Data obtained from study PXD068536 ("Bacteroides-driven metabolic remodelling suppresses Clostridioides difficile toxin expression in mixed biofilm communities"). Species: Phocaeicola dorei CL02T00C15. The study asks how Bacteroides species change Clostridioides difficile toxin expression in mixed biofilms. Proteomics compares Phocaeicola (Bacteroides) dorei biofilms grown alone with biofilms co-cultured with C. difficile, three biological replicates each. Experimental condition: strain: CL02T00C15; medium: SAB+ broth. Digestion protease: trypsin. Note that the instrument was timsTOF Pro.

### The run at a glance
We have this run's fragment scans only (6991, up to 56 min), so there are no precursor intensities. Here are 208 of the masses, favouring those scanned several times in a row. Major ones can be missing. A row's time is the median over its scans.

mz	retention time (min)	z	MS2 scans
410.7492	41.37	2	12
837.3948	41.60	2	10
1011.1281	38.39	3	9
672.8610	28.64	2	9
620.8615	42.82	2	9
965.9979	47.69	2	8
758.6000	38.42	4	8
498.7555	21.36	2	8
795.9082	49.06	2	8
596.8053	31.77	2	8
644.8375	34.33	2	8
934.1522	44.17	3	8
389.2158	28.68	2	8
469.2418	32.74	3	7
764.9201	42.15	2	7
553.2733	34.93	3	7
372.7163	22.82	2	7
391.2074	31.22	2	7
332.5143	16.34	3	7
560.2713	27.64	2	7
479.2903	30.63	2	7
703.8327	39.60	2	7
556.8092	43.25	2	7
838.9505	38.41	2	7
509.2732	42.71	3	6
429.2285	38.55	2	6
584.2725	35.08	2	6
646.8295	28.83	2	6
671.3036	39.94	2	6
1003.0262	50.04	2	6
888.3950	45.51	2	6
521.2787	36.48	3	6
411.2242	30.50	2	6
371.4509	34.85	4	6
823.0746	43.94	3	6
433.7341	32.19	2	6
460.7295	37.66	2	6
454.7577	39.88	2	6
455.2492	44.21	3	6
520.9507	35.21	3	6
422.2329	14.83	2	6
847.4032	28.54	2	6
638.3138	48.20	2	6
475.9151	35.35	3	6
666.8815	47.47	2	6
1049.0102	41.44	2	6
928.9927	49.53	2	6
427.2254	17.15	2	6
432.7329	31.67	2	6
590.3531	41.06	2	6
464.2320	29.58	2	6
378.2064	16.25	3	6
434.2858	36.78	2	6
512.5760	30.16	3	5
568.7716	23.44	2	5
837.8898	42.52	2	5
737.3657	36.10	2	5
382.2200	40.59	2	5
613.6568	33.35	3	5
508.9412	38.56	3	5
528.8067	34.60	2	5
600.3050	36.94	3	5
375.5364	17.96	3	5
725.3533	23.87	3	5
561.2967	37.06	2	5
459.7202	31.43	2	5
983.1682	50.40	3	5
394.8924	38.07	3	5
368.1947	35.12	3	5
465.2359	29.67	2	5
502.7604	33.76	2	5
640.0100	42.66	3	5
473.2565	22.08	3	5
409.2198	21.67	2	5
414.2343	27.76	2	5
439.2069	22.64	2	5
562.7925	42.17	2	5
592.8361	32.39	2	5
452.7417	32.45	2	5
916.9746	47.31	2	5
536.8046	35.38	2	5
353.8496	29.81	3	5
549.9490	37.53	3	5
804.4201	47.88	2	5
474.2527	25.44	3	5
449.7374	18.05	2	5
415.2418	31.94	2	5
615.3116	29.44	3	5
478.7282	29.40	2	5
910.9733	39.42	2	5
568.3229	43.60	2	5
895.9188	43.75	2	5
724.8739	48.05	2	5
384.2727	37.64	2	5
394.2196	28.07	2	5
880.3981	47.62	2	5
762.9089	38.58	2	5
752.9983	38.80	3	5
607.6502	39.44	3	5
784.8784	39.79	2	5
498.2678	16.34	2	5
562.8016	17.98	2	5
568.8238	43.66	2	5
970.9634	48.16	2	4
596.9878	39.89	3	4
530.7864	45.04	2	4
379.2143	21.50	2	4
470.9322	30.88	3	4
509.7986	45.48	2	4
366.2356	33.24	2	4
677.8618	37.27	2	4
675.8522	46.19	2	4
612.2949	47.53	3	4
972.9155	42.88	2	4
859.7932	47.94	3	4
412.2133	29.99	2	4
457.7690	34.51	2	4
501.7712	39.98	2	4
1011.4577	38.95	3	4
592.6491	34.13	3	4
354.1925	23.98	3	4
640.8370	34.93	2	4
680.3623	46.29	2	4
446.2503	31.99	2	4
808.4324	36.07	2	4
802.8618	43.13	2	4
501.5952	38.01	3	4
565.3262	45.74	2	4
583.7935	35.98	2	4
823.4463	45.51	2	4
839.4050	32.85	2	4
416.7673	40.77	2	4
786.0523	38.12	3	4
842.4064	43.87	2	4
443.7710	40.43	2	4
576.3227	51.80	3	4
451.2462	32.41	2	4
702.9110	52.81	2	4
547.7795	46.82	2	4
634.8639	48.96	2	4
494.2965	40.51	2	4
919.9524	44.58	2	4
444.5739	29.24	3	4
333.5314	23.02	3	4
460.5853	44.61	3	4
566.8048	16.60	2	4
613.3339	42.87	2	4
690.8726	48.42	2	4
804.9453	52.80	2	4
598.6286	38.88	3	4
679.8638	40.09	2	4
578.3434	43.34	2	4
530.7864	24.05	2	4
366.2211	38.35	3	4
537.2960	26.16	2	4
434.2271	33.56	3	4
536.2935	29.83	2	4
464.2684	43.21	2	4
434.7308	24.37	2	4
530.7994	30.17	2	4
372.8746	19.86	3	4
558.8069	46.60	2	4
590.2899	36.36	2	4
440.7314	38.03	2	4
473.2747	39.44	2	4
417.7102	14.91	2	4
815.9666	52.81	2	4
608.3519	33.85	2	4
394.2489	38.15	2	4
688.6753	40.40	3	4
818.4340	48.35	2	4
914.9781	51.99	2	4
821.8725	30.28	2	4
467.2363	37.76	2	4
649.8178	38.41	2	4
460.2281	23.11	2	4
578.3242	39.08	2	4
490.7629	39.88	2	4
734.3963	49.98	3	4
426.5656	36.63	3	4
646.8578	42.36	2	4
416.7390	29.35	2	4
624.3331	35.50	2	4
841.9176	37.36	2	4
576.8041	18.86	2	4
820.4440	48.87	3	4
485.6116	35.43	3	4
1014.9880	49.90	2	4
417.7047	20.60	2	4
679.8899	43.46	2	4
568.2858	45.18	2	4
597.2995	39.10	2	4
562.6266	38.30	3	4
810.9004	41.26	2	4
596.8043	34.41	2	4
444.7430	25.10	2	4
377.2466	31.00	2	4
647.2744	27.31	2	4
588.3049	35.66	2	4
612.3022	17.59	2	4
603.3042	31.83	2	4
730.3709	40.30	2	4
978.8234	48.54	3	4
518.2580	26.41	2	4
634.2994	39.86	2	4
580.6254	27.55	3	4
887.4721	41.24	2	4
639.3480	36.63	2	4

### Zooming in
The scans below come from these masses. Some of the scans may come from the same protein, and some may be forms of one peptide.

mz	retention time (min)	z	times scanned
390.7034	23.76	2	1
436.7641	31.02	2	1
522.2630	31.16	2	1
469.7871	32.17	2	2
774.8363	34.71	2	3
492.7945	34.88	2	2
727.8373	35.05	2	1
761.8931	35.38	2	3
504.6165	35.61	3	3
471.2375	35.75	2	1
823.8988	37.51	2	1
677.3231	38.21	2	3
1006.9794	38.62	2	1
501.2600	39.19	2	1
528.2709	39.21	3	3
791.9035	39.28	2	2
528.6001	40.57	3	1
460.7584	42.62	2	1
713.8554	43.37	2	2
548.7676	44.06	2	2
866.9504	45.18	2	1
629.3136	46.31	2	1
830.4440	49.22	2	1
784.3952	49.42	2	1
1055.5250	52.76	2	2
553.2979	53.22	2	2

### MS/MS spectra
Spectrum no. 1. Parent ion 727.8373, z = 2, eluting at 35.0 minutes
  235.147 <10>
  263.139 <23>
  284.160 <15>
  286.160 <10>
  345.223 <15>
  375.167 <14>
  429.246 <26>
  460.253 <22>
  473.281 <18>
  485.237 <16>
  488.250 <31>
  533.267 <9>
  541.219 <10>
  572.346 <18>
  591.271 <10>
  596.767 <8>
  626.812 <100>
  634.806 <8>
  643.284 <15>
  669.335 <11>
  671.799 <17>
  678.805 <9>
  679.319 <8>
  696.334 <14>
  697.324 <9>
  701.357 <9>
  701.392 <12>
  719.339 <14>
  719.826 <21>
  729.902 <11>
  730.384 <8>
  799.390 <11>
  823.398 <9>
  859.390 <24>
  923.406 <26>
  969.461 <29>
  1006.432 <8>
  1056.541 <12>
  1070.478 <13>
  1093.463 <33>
What each peak is: 696.33 y6; 859.39 y7; 1006.43 y8; 1093.46 y9; 596.77 y10++; 263.14 b2; 235.15 a2
Peptide: VYVSM(ox)YDGYVSR
Match confidence: very likely, 90%
Close rivals: none
From: YncE family protein (KSU80_04200, A0AB35C4J6)

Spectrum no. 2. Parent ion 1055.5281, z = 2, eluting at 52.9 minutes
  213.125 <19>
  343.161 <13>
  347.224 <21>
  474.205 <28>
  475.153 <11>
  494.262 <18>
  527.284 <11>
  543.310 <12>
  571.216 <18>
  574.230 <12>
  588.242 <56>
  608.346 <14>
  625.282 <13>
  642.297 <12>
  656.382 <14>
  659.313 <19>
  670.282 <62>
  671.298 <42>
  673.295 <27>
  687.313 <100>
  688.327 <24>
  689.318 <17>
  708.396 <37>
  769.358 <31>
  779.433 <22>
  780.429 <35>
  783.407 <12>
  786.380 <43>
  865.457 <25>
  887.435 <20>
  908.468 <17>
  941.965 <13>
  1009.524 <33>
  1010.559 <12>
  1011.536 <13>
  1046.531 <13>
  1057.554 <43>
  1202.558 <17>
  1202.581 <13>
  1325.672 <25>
What each peak is: 347.22 y3; 494.26 y4; 708.40 y6; 779.43 y7; 908.47 y8; 1009.52 y9; 343.16 b3; 474.21 b4; 588.24 b5; 687.31 b6; 786.38 b7; 887.44 b8; 1202.58 b11; 571.22 b5-NH3; 670.28 b6-NH3; 769.36 b7-NH3; 1046.53 prec-H2O++
Peptide: IDNMNVVTDVTEATLM(ox)TVK
Match confidence: near certain, 99%
Close rivals: none
From: YncE family protein (KSU80_04200, A0AB35C4J6)

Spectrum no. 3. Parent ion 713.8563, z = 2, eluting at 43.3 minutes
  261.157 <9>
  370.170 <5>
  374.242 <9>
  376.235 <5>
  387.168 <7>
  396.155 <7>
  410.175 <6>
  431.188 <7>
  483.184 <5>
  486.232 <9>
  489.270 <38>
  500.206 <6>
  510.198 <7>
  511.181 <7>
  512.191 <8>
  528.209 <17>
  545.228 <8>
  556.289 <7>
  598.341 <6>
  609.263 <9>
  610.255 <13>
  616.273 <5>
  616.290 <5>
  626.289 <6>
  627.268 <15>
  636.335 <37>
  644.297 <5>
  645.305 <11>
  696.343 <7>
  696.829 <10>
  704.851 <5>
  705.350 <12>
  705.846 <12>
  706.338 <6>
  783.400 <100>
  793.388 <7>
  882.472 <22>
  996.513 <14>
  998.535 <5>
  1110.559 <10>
What each peak is: 261.16 y2; 374.24 y3; 489.27 y4; 636.34 y5; 783.40 y6; 882.47 y7; 996.51 y8; 1110.56 y9; 431.19 b5; 545.23 b6; 644.30 b7; 528.21 b6-NH3; 626.29 b7-H2O; 627.27 b7-NH3; 704.85 prec-H2O++; 705.35 prec-NH3++; 705.85 prec-NH3++ iso1
Peptide: GTASNNVFFDINK
Match confidence: near certain, 99%
Close rivals: none
From: YncE family protein (KSU80_04200, A0AB35C4J6)

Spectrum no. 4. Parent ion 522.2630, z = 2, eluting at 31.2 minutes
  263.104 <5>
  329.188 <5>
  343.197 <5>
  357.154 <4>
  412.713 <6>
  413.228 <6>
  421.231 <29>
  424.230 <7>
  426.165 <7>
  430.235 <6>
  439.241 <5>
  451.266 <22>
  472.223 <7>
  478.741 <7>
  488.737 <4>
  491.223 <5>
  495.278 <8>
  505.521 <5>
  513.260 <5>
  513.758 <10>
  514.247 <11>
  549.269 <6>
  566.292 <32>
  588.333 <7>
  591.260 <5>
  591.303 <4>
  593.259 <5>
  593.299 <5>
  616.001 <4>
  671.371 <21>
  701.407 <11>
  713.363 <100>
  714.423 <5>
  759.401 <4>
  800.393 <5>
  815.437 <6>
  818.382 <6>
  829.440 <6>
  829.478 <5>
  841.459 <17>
What each peak is: 451.27 y3; 566.29 y4; 713.36 y5; 841.46 y6; 421.23 y6++; 478.74 y7++; 593.26 b5; 549.27 y4-NH3; 412.71 y6-NH3++; 513.26 prec-H2O++; 263.10 internal FD; 426.17 internal FDY
Peptide: SDKFDYLR
Match confidence: near certain, 99%
Close rivals: none
From: RagB/SusD family nutrient uptake outer membrane protein (QNN11_20065, A0AA95HN50)

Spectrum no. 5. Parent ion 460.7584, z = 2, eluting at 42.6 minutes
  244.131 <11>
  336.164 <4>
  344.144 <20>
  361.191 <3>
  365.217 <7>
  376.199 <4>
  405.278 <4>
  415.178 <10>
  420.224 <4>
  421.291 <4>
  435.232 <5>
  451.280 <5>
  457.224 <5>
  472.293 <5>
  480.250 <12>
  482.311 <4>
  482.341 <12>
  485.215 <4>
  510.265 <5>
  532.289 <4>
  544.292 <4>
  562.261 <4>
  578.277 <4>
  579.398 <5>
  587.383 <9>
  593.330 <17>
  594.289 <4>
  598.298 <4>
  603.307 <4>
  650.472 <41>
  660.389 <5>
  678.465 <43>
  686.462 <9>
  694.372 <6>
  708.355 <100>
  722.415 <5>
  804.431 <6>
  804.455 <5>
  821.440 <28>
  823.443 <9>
What each peak is: 365.22 y3; 593.33 y5; 708.36 y6; 821.44 y7; 344.14 internal DID
Peptide: VIDIDAFK
Match confidence: near certain, 99%
Close rivals: none
From: RagB/SusD family nutrient uptake outer membrane protein (QNN11_20065, A0AA95HN50)

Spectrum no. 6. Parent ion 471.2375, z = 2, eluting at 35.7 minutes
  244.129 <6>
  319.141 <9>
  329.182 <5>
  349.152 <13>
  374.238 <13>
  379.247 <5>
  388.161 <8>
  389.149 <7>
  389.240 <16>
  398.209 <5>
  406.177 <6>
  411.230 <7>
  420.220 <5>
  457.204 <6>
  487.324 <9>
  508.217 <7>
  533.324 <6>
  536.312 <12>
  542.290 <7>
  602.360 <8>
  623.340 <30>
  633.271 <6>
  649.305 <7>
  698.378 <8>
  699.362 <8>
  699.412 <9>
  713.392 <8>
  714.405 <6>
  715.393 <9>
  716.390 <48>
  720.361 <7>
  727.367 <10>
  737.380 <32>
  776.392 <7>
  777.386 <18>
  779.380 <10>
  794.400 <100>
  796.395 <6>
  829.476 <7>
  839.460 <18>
What each peak is: 389.24 y3; 536.31 y4; 623.34 y5; 737.38 y6; 794.40 y7; 319.14 b3; 406.18 b4; 720.36 y6-NH3; 776.39 y7-H2O; 777.39 y7-NH3; 388.16 b4-H2O; 389.15 b4-NH3; 649.31 b6-NH3; 349.15 internal NSF
Peptide: FGNSFLEK
Match confidence: near certain, 99%
Close rivals: none
From: RagB/SusD family nutrient uptake outer membrane protein (QNN11_20065, A0AA95HN50)

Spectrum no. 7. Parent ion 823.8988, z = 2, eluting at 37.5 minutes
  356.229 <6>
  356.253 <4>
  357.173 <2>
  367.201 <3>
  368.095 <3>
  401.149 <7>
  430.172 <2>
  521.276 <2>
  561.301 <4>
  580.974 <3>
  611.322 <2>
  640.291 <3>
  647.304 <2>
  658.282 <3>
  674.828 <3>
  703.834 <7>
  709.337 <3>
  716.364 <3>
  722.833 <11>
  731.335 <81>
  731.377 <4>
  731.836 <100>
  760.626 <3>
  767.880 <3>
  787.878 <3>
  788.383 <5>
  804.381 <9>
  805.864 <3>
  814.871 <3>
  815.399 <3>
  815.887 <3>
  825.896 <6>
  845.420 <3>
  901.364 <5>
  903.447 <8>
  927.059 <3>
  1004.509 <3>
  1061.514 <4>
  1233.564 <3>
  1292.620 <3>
What each peak is: none made
Peptide: unknown

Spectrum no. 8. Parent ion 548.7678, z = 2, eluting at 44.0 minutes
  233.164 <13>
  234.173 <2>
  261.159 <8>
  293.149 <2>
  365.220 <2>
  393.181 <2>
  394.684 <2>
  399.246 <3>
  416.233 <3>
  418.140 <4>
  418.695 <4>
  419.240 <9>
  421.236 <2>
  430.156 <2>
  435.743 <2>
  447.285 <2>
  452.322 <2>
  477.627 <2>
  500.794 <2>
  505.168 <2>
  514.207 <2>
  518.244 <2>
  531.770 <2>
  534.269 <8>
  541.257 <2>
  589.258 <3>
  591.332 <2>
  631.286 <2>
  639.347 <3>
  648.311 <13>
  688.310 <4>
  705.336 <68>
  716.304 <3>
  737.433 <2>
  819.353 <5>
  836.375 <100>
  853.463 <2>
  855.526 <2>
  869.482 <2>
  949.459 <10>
What each peak is: 419.24 y3; 534.27 y4; 648.31 y5; 705.34 y6; 836.38 y7; 418.70 y7++; 949.46 y8; 261.16 b2; 631.29 y5-NH3; 688.31 y6-NH3; 819.35 y7-NH3; 233.16 a2; 418.14 internal MGND
Peptide: FLMGNDMLR
Match confidence: near certain, 99%
Close rivals: none
From: RagB/SusD family nutrient uptake outer membrane protein (QNN11_20065, A0AA95HN50)

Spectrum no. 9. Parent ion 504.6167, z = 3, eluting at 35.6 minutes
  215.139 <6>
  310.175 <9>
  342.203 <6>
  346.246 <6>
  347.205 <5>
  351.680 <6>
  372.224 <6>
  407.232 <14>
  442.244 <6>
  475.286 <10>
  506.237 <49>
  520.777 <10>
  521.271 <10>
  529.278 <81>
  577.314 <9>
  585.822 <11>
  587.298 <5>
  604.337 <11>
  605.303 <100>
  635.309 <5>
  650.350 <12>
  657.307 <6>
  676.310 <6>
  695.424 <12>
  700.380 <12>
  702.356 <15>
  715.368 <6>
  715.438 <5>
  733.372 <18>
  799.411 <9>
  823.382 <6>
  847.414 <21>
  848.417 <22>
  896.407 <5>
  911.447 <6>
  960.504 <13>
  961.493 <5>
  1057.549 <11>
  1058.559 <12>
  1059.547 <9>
What each peak is: 346.25 y3; 475.29 y4; 604.34 y5; 733.37 y6; 847.41 y7; 960.50 y8; 1057.55 y9; 529.28 y9++; 585.82 y10++; 650.35 y11++; 342.20 b3; 587.30 y5-NH3; 715.37 y6-H2O; 520.78 y9-NH3++; 577.31 y10-NH3++; 848.42 y7 iso1; 1058.56 y9 iso1
Peptide: IVELPLNEEEKAK
Match confidence: near certain, 99%
Close rivals: none
From: Malate dehydrogenase (mdh, A0A076IW52)

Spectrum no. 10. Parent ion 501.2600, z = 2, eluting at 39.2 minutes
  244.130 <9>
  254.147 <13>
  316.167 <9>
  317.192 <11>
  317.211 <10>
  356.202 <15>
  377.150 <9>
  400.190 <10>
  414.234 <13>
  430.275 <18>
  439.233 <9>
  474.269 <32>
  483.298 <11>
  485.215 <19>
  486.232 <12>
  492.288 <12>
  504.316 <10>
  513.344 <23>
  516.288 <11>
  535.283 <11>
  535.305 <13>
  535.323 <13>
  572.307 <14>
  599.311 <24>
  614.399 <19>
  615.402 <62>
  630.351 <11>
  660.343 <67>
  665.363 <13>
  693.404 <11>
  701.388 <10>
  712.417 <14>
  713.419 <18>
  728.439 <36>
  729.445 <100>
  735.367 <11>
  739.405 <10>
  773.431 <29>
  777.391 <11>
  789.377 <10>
What each peak is: 474.27 y4; 660.34 y5; 773.43 y6
Peptide: NNIWEAVR
Match confidence: very likely, 90%
Close rivals: none
From: RagB/SusD family nutrient uptake outer membrane protein (QNN11_20065, A0AA95HN50)
Another precursor seems to contribute: ASINLALAAR (2+, m/z 500.30): 317.19 y3; 430.28 y4; 614.40 y6; 728.44 y7

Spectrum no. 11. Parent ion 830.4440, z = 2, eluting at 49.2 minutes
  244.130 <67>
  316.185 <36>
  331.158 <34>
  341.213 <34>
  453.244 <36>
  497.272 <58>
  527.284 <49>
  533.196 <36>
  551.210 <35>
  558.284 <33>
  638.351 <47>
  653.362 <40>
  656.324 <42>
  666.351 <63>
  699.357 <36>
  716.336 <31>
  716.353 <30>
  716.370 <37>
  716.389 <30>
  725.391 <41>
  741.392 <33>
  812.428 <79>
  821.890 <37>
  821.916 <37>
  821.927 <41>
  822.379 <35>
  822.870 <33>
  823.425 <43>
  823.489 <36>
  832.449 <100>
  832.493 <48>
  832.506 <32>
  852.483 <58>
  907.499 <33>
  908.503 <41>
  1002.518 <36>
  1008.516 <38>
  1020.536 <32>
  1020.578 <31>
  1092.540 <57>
What each peak is: 666.35 y5; 907.50 y7; 1020.58 y8; 821.93 prec-NH3++
Peptide: DGPELQLQLQSIYR
Match confidence: toss-up, 60%
Close rivals: none
From: Uncharacterized protein (CE91St7_15970, A0AA37NV12), if the peptide is right

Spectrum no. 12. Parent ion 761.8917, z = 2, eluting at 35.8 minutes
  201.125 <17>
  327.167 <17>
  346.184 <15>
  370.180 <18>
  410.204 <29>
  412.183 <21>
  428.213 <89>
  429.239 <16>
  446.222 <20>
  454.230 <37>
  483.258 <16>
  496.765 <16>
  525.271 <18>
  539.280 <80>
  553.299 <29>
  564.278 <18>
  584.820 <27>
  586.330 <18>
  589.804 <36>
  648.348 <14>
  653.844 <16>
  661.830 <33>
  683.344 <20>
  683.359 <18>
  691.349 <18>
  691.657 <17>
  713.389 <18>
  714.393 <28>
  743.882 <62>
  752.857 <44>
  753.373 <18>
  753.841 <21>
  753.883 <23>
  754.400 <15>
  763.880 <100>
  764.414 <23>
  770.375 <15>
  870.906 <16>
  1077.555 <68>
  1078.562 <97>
What each peak is: 454.23 y4; 553.30 y5; 1077.56 y10; 539.28 y10++; 589.80 y11++; 661.83 y13++; 201.13 b2; 446.22 b5; 327.17 b4-H2O; 428.21 b5-H2O; 525.27 b6-H2O; 753.37 prec-NH3++; 412.18 internal PQDA
Peptide: SLGSTPQDAIVYGSK
Match confidence: very likely, 90%
Close rivals: none
From: YncE family protein (KSU80_04200, A0AB35C4J6)

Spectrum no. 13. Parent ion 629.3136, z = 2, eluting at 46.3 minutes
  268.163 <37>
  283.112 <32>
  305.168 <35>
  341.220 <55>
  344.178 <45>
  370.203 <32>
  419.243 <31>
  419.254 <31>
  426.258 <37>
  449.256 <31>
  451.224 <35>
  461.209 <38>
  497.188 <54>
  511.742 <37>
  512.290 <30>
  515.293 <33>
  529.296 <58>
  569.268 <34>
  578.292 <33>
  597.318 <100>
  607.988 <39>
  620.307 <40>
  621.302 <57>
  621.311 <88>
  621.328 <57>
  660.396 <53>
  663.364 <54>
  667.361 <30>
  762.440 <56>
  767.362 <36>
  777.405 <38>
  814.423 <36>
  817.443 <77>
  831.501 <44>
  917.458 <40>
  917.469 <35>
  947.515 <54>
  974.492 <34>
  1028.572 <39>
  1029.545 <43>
What each peak is: 660.40 y6; 947.52 y8; 497.19 b3; 529.30 y5-H2O; 283.11 a2; 597.32 prec-CH4SO++; 620.31 prec-H2O++
Peptide: M(ox)YWTLELASK
Match confidence: very likely, 90%
Close rivals: none
From: DUF2795 domain-containing protein (CE91St7_17400, A0A076J565)

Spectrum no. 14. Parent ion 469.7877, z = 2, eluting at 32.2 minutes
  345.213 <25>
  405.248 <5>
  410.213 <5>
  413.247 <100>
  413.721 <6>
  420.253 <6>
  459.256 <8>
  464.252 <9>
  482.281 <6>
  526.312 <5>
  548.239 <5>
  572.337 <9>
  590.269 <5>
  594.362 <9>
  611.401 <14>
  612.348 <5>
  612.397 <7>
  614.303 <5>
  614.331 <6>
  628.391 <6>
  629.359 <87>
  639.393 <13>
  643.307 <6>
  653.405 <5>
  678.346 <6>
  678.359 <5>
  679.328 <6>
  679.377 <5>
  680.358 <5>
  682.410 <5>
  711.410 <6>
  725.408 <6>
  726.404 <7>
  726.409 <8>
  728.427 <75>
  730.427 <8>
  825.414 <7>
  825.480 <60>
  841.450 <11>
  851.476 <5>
What each peak is: 345.21 y3; 459.26 y4; 572.34 y5; 629.36 y6; 728.43 y7; 825.48 y8; 413.25 y8++; 594.36 b6
Peptide: IPVGLNPTK
Match confidence: near certain, 99%
Close rivals: none
From: YncE family protein (KSU80_04200, A0AB35C4J6)

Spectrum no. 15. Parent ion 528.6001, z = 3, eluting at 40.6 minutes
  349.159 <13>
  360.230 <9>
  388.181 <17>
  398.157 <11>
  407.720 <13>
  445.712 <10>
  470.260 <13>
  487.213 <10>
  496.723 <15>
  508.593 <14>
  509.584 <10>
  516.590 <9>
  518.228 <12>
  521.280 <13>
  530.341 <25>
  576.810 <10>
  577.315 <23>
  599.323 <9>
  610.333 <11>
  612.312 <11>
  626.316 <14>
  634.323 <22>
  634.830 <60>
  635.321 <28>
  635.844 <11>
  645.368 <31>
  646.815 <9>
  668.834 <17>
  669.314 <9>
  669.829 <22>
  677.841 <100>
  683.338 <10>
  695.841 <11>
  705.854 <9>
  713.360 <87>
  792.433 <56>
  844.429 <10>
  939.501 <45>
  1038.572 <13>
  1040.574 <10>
What each peak is: 530.34 y4; 645.37 y5; 792.43 y6; 939.50 y7; 470.26 y7++; 1038.57 y8; 576.81 y9++; 634.32 y10++; 677.84 y11++; 713.36 y12++; 668.83 y11-H2O++
Peptide: GTASN(deam)NVFFDINKR
Match confidence: likely, 80%
Close rivals: GTASNN(deam)VFFDINKR (long shot, 20%)
Localization is not certain.
From: YncE family protein (KSU80_04200, A0AB35C4J6)

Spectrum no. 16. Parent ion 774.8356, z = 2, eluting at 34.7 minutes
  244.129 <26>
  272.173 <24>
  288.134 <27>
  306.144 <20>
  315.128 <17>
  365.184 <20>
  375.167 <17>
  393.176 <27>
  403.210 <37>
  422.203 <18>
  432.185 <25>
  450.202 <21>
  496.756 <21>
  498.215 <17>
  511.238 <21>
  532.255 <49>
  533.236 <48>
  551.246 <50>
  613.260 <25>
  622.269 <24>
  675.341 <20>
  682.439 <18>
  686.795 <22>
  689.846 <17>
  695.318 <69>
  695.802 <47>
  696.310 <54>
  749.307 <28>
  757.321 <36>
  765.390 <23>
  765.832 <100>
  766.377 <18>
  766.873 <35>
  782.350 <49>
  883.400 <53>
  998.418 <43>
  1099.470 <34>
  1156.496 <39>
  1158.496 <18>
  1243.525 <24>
What each peak is: 272.17 y2; 403.21 y3; 532.26 y4; 695.32 y5; 782.35 y6; 883.40 y7; 998.42 y8; 1099.47 y9; 1156.50 y10; 1243.53 y11; 622.27 y11++; 695.80 y12++; 306.14 b3; 393.18 b4; 450.20 b5; 551.25 b6; 613.26 y11-H2O++; 686.80 y12-H2O++; 288.13 b3-H2O; 375.17 b4-H2O; 432.19 b5-H2O; 533.24 b6-H2O; 749.31 b8-H2O; 365.18 a4; 422.20 a5; 765.83 prec-H2O++; 696.31 y12++ iso1
Peptide: GTFSGTDTSYEMPR
Match confidence: near certain, 99%
Close rivals: none
From: RagB/SusD family nutrient uptake outer membrane protein (QNN11_20065, A0AA95HN50)

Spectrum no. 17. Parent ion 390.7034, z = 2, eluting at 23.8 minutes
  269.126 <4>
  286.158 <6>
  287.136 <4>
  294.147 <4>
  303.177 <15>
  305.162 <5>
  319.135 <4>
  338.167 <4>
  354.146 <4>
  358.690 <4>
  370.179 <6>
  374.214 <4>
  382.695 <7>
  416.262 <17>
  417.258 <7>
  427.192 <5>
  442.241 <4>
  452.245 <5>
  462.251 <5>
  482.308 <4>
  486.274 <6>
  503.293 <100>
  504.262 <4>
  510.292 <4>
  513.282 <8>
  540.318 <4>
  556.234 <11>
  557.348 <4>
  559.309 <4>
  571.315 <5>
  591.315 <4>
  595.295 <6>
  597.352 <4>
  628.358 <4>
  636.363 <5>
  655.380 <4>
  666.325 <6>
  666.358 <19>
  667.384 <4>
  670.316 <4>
What each peak is: 303.18 y2; 416.26 y3; 503.29 y4; 666.36 y5; 486.27 y4-NH3
Peptide: GGYSLQR
Match confidence: near certain, 99%
Close rivals: none
From: RagB/SusD family nutrient uptake outer membrane protein (QNN11_20065, A0AA95HN50)

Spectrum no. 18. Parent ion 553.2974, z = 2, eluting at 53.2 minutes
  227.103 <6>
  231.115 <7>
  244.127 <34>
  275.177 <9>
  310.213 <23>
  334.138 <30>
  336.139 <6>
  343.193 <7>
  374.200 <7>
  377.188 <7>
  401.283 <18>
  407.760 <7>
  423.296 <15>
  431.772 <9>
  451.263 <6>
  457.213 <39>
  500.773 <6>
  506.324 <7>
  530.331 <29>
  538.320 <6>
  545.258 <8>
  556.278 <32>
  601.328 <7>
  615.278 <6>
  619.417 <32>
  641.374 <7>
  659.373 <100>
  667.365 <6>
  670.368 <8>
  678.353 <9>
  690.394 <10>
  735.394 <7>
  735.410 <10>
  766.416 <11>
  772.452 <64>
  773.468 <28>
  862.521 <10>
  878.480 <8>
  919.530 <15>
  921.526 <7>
What each peak is: 401.28 y3; 530.33 y4; 659.37 y5; 772.45 y6; 919.53 y7; 334.14 b3; 641.37 y5-H2O; 451.26 y7-H2O++
Peptide: DAFIEELLR
Match confidence: near certain, 99%
Close rivals: none
From: RagB/SusD family nutrient uptake outer membrane protein (QNN11_20065, A0AA95HN50)

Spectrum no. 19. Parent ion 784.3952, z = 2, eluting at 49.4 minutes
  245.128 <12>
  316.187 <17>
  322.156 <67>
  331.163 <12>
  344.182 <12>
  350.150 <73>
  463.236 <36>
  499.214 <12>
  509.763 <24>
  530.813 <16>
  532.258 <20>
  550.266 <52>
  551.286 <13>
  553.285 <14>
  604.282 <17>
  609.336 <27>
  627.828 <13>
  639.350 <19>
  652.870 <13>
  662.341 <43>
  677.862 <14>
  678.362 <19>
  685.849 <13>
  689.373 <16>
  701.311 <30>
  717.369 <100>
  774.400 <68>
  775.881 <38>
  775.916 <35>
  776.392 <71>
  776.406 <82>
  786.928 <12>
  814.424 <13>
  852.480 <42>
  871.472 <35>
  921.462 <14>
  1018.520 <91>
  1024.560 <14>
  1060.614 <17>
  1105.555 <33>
What each peak is: 774.40 y7; 921.46 y8; 1018.52 y9; 509.76 y9++; 1105.56 y10; 553.29 y10++; 350.15 b2; 463.24 b3; 550.27 b4; 532.26 b4-H2O; 322.16 a2; 775.88 prec-NH3++; 245.13 internal PF
Peptide: WYLSPFPSTEVNK
Match confidence: very likely, 90%
Close rivals: none
From: RagB/SusD family nutrient uptake outer membrane protein (QNN11_20065, A0AA95HN50)

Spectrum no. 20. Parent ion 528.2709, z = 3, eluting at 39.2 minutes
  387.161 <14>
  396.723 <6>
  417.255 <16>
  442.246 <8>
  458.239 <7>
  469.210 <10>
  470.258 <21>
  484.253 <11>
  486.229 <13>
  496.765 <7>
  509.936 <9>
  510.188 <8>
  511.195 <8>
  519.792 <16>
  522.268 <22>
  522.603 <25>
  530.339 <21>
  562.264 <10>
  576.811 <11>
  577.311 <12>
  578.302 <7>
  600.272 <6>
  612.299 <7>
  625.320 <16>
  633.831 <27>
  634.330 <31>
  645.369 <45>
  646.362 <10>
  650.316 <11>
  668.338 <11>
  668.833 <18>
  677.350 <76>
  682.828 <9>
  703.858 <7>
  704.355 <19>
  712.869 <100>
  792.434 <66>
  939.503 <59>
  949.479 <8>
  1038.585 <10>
Against scan 3, the neutral mass is about 156.09 Da heavier. Moved by the same mass: scan 3's y2 to 417.26 (y3 here), y3 to 530.34 (y4 here), y4 to 645.37 (y5 here), y5 to 792.43 (y6 here), y6 to 939.50 (y7 here).
What each peak is: 417.26 y3; 530.34 y4; 645.37 y5; 792.43 y6; 396.72 y6++; 939.50 y7; 470.26 y7++; 1038.59 y8; 519.79 y8++; 576.81 y9++; 633.83 y10++; 677.35 y11++; 712.87 y12++; 625.32 y10-NH3++; 668.34 y11-H2O++; 668.83 y11-NH3++; 703.86 y12-H2O++; 704.36 y12-NH3++; 522.27 prec-H2O+++; 522.60 prec-NH3+++; 387.16 internal ASNN; 577.31 y9++ iso1; 634.33 y10++ iso1
Peptide: GTASNNVFFDINKR
Match confidence: near certain, 99%
Close rivals: none
From: YncE family protein (KSU80_04200, A0AB35C4J6)

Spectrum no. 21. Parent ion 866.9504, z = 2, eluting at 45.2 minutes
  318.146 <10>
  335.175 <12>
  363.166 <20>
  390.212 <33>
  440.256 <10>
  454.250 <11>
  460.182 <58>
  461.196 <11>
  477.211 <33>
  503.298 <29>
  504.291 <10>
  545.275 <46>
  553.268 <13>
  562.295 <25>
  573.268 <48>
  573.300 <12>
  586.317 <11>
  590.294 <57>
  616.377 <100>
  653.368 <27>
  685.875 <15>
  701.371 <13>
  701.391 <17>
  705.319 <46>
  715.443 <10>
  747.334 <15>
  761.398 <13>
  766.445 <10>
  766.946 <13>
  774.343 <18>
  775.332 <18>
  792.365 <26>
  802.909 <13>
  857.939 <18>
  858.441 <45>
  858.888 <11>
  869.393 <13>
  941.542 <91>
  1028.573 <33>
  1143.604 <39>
What each peak is: 390.21 y3; 503.30 y4; 616.38 y5; 715.44 y6; 941.54 y8; 1028.57 y9; 1143.60 y10; 685.88 y12++; 802.91 y14++; 363.17 b4; 477.21 b5; 590.29 b6; 705.32 b7; 792.37 b8; 460.18 b5-NH3; 573.27 b6-NH3; 774.34 b8-H2O; 775.33 b8-NH3; 335.18 a4; 562.30 a6; 857.94 prec-H2O++; 858.44 prec-NH3++
Peptide: AGYANLDSPEVLINTR
Match confidence: near certain, 99%
Close rivals: none
From: RagB/SusD family nutrient uptake outer membrane protein (QNN11_20065, A0AA95HN50)

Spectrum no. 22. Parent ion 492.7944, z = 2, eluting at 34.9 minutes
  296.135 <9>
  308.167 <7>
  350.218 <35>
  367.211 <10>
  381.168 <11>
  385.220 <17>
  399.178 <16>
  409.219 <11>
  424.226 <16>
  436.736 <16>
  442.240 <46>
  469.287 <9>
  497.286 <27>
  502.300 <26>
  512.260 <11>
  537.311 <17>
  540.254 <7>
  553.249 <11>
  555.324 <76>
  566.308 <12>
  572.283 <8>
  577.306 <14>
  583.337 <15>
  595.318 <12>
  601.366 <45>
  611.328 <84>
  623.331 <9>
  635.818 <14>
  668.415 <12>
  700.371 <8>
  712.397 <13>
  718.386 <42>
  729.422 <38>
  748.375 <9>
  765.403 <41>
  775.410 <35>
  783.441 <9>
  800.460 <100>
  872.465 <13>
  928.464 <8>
What each peak is: 502.30 y4; 601.37 y5; 729.42 y6; 800.46 y7; 712.40 y6-NH3; 783.44 y7-NH3
Peptide: AIAQVDIVR
Match confidence: near certain, 99%
Close rivals: none
From: RagB/SusD family nutrient uptake outer membrane protein (QNN11_20065, A0AA95HN50)

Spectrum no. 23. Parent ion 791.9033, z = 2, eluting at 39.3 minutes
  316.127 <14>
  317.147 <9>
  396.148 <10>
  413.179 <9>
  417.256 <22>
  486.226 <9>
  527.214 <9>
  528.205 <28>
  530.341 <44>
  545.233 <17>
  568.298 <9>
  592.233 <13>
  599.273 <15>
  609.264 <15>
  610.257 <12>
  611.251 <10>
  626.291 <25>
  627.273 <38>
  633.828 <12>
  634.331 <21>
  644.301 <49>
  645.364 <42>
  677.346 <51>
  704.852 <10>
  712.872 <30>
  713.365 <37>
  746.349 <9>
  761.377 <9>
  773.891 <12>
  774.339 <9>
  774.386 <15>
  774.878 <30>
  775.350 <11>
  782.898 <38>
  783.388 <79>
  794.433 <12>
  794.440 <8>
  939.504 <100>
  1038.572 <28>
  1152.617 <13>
Same neutral mass as scan 20, in a different charge state and at about the same time. Shared peaks include scan 20's y3, y4, y5, y7, y8, y10++, y11++ and y12++.
What each peak is: 417.26 y3; 530.34 y4; 645.36 y5; 939.50 y7; 1038.57 y8; 1152.62 y9; 633.83 y10++; 677.35 y11++; 712.87 y12++; 317.15 b4; 545.23 b6; 644.30 b7; 704.85 b13++; 568.30 y9-NH3++; 413.18 b5-H2O; 527.21 b6-H2O; 528.21 b6-NH3; 626.29 b7-H2O; 627.27 b7-NH3; 774.34 b8-NH3; 782.90 prec-H2O++; 783.39 prec-NH3++; 316.13 internal SNN
Peptide: GTASNNVFFDINKR
Match confidence: near certain, 99%
Close rivals: none
From: YncE family protein (KSU80_04200, A0AB35C4J6)

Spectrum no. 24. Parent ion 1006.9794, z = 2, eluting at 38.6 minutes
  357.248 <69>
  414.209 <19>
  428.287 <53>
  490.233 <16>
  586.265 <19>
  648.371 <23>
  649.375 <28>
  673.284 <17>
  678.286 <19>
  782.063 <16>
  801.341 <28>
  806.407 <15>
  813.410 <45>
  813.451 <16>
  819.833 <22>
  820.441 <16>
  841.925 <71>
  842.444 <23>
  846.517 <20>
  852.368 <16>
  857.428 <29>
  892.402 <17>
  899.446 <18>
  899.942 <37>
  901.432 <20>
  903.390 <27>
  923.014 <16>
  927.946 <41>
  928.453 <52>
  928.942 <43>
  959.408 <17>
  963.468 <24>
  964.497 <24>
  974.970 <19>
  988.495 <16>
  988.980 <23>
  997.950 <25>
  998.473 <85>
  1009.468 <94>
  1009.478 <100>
What each peak is: 357.25 y3; 428.29 y4; 648.37 y6; 813.41 y16++; 841.93 y17++; 899.45 y18++; 927.95 y19++; 963.47 y20++; 673.28 b8; 801.34 b9; 959.41 b11; 998.47 prec-NH3++; 899.94 y18++ iso1; 928.45 y19++ iso1
Peptide: SAGN(deam)GPTSQTGSFATGYAPIK
Match confidence: very likely, 95%
Close rivals: none
From: RagB/SusD family nutrient uptake outer membrane protein (QNN11_20065, A0AA95HN50)

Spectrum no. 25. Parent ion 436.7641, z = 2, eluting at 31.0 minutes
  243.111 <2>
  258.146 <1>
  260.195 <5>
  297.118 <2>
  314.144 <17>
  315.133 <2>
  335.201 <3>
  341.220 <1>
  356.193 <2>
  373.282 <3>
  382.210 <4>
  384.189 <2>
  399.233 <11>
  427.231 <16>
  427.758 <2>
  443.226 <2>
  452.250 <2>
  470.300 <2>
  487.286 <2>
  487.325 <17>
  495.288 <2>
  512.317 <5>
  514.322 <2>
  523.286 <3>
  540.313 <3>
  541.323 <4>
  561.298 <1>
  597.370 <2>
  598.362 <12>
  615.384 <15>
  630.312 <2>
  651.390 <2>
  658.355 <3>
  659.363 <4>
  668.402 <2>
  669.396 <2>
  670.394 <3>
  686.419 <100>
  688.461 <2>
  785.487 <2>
What each peak is: 260.20 y2; 373.28 y3; 487.33 y4; 615.38 y5; 686.42 y6; 785.49 y7; 258.15 b3; 470.30 y4-NH3; 598.36 y5-NH3; 669.40 y6-NH3; 335.20 y6-NH3++; 427.76 prec-H2O++; 243.11 internal QN; 314.14 internal AQN; 341.22 internal NIL; 356.19 internal QNI; 427.23 internal AQNI
Peptide: SVAQNILK
Match confidence: near certain, 99%
Close rivals: none
From: Malate dehydrogenase (mdh, A0A076IW52)

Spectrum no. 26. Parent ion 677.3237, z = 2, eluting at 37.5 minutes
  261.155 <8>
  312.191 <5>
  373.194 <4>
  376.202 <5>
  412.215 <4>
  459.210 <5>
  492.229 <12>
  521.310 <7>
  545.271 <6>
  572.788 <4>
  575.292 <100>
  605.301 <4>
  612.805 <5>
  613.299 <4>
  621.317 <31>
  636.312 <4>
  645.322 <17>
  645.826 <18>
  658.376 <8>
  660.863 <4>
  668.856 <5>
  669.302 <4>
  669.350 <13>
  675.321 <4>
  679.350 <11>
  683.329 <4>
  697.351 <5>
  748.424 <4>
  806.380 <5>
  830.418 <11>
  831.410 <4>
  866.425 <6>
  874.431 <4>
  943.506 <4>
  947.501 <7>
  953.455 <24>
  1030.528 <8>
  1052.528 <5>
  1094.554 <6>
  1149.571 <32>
What each peak is: 492.23 y4; 866.43 y7; 953.46 y8; 1052.53 y9; 1149.57 y10; 575.29 y10++; 645.32 prec-CH4SO++; 459.21 internal LSEE; 545.27 internal PVSNF; 645.83 prec-CH4SO++ iso1
Peptide: GM(ox)PVSNFLSEEK
Match confidence: very likely, 90%
Close rivals: none
From: Malate dehydrogenase (mdh, A0A076IW52)
Another precursor seems to contribute: LPNSLGDHIFNK (2+, m/z 677.86): 261.16 y2; 521.31 y4; 697.35 b7; 830.42 y7; 1030.53 y9; 1094.55 b10

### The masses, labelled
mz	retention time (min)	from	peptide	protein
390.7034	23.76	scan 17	GGYSLQR	RagB/SusD family nutrient uptake outer membrane protein (A0AA95HN50)
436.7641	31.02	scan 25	SVAQNILK	mdh
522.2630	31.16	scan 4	SDKFDYLR	RagB/SusD family nutrient uptake outer membrane protein (A0AA95HN50)
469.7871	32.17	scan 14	IPVGLNPTK	YncE family protein (A0AB35C4J6)
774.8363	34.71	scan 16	GTFSGTDTSYEMPR	RagB/SusD family nutrient uptake outer membrane protein (A0AA95HN50)
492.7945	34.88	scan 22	AIAQVDIVR	RagB/SusD family nutrient uptake outer membrane protein (A0AA95HN50)
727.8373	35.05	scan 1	VYVSM(ox)YDGYVSR	YncE family protein (A0AB35C4J6)
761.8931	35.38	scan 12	SLGSTPQDAIVYGSK	YncE family protein (A0AB35C4J6)
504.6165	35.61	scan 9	IVELPLNEEEKAK	mdh
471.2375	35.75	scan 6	FGNSFLEK	RagB/SusD family nutrient uptake outer membrane protein (A0AA95HN50)
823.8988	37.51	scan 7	unknown	-
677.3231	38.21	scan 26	GM(ox)PVSNFLSEEK	mdh
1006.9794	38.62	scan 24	SAGN(deam)GPTSQTGSFATGYAPIK	RagB/SusD family nutrient uptake outer membrane protein (A0AA95HN50)
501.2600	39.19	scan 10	NNIWEAVR	RagB/SusD family nutrient uptake outer membrane protein (A0AA95HN50)
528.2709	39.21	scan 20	GTASNNVFFDINKR	YncE family protein (A0AB35C4J6)
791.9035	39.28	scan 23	GTASNNVFFDINKR	YncE family protein (A0AB35C4J6)
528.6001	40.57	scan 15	GTASN(deam)NVFFDINKR (site uncertain)	YncE family protein (A0AB35C4J6)
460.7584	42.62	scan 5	VIDIDAFK	RagB/SusD family nutrient uptake outer membrane protein (A0AA95HN50)
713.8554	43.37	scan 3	GTASNNVFFDINK	YncE family protein (A0AB35C4J6)
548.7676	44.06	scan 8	FLMGNDMLR	RagB/SusD family nutrient uptake outer membrane protein (A0AA95HN50)
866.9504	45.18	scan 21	AGYANLDSPEVLINTR	RagB/SusD family nutrient uptake outer membrane protein (A0AA95HN50)
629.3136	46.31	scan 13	M(ox)YWTLELASK	DUF2795 domain-containing protein (A0A076J565)
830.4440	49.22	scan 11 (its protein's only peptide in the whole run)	DGPELQLQLQSIYR (uncertain)	Uncharacterized protein (A0AA37NV12), if the peptide is right (rests on one peptide)
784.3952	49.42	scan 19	WYLSPFPSTEVNK	RagB/SusD family nutrient uptake outer membrane protein (A0AA95HN50)
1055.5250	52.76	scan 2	IDNMNVVTDVTEATLM(ox)TVK	YncE family protein (A0AB35C4J6)
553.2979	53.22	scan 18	DAFIEELLR	RagB/SusD family nutrient uptake outer membrane protein (A0AA95HN50)

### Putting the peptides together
- Scans 1, 2, 3, 12, 14, 15, 20 and 23: 6 peptides of YncE family protein (KSU80_04200, A0AB35C4J6). These scans cover residues 82-110, 155-166, 228-236 and 263-281 of its 380 residues.
- Scans 4, 5, 6, 8, 10, 16, 17, 18, 19, 21, 22 and 24: 12 peptides of RagB/SusD family nutrient uptake outer membrane protein (QNN11_20065, A0AA95HN50). These scans cover residues 31-38, 122-137, 187-200, 300-306, 321-344, 452-481, 513-521, 543-551 and 636-648 of its 658 residues.
- Scans 9, 25 and 26: 3 peptides of Malate dehydrogenase (mdh, A0A076IW52). These scans cover residues 102-109, 192-203 and 280-292 of its 313 residues.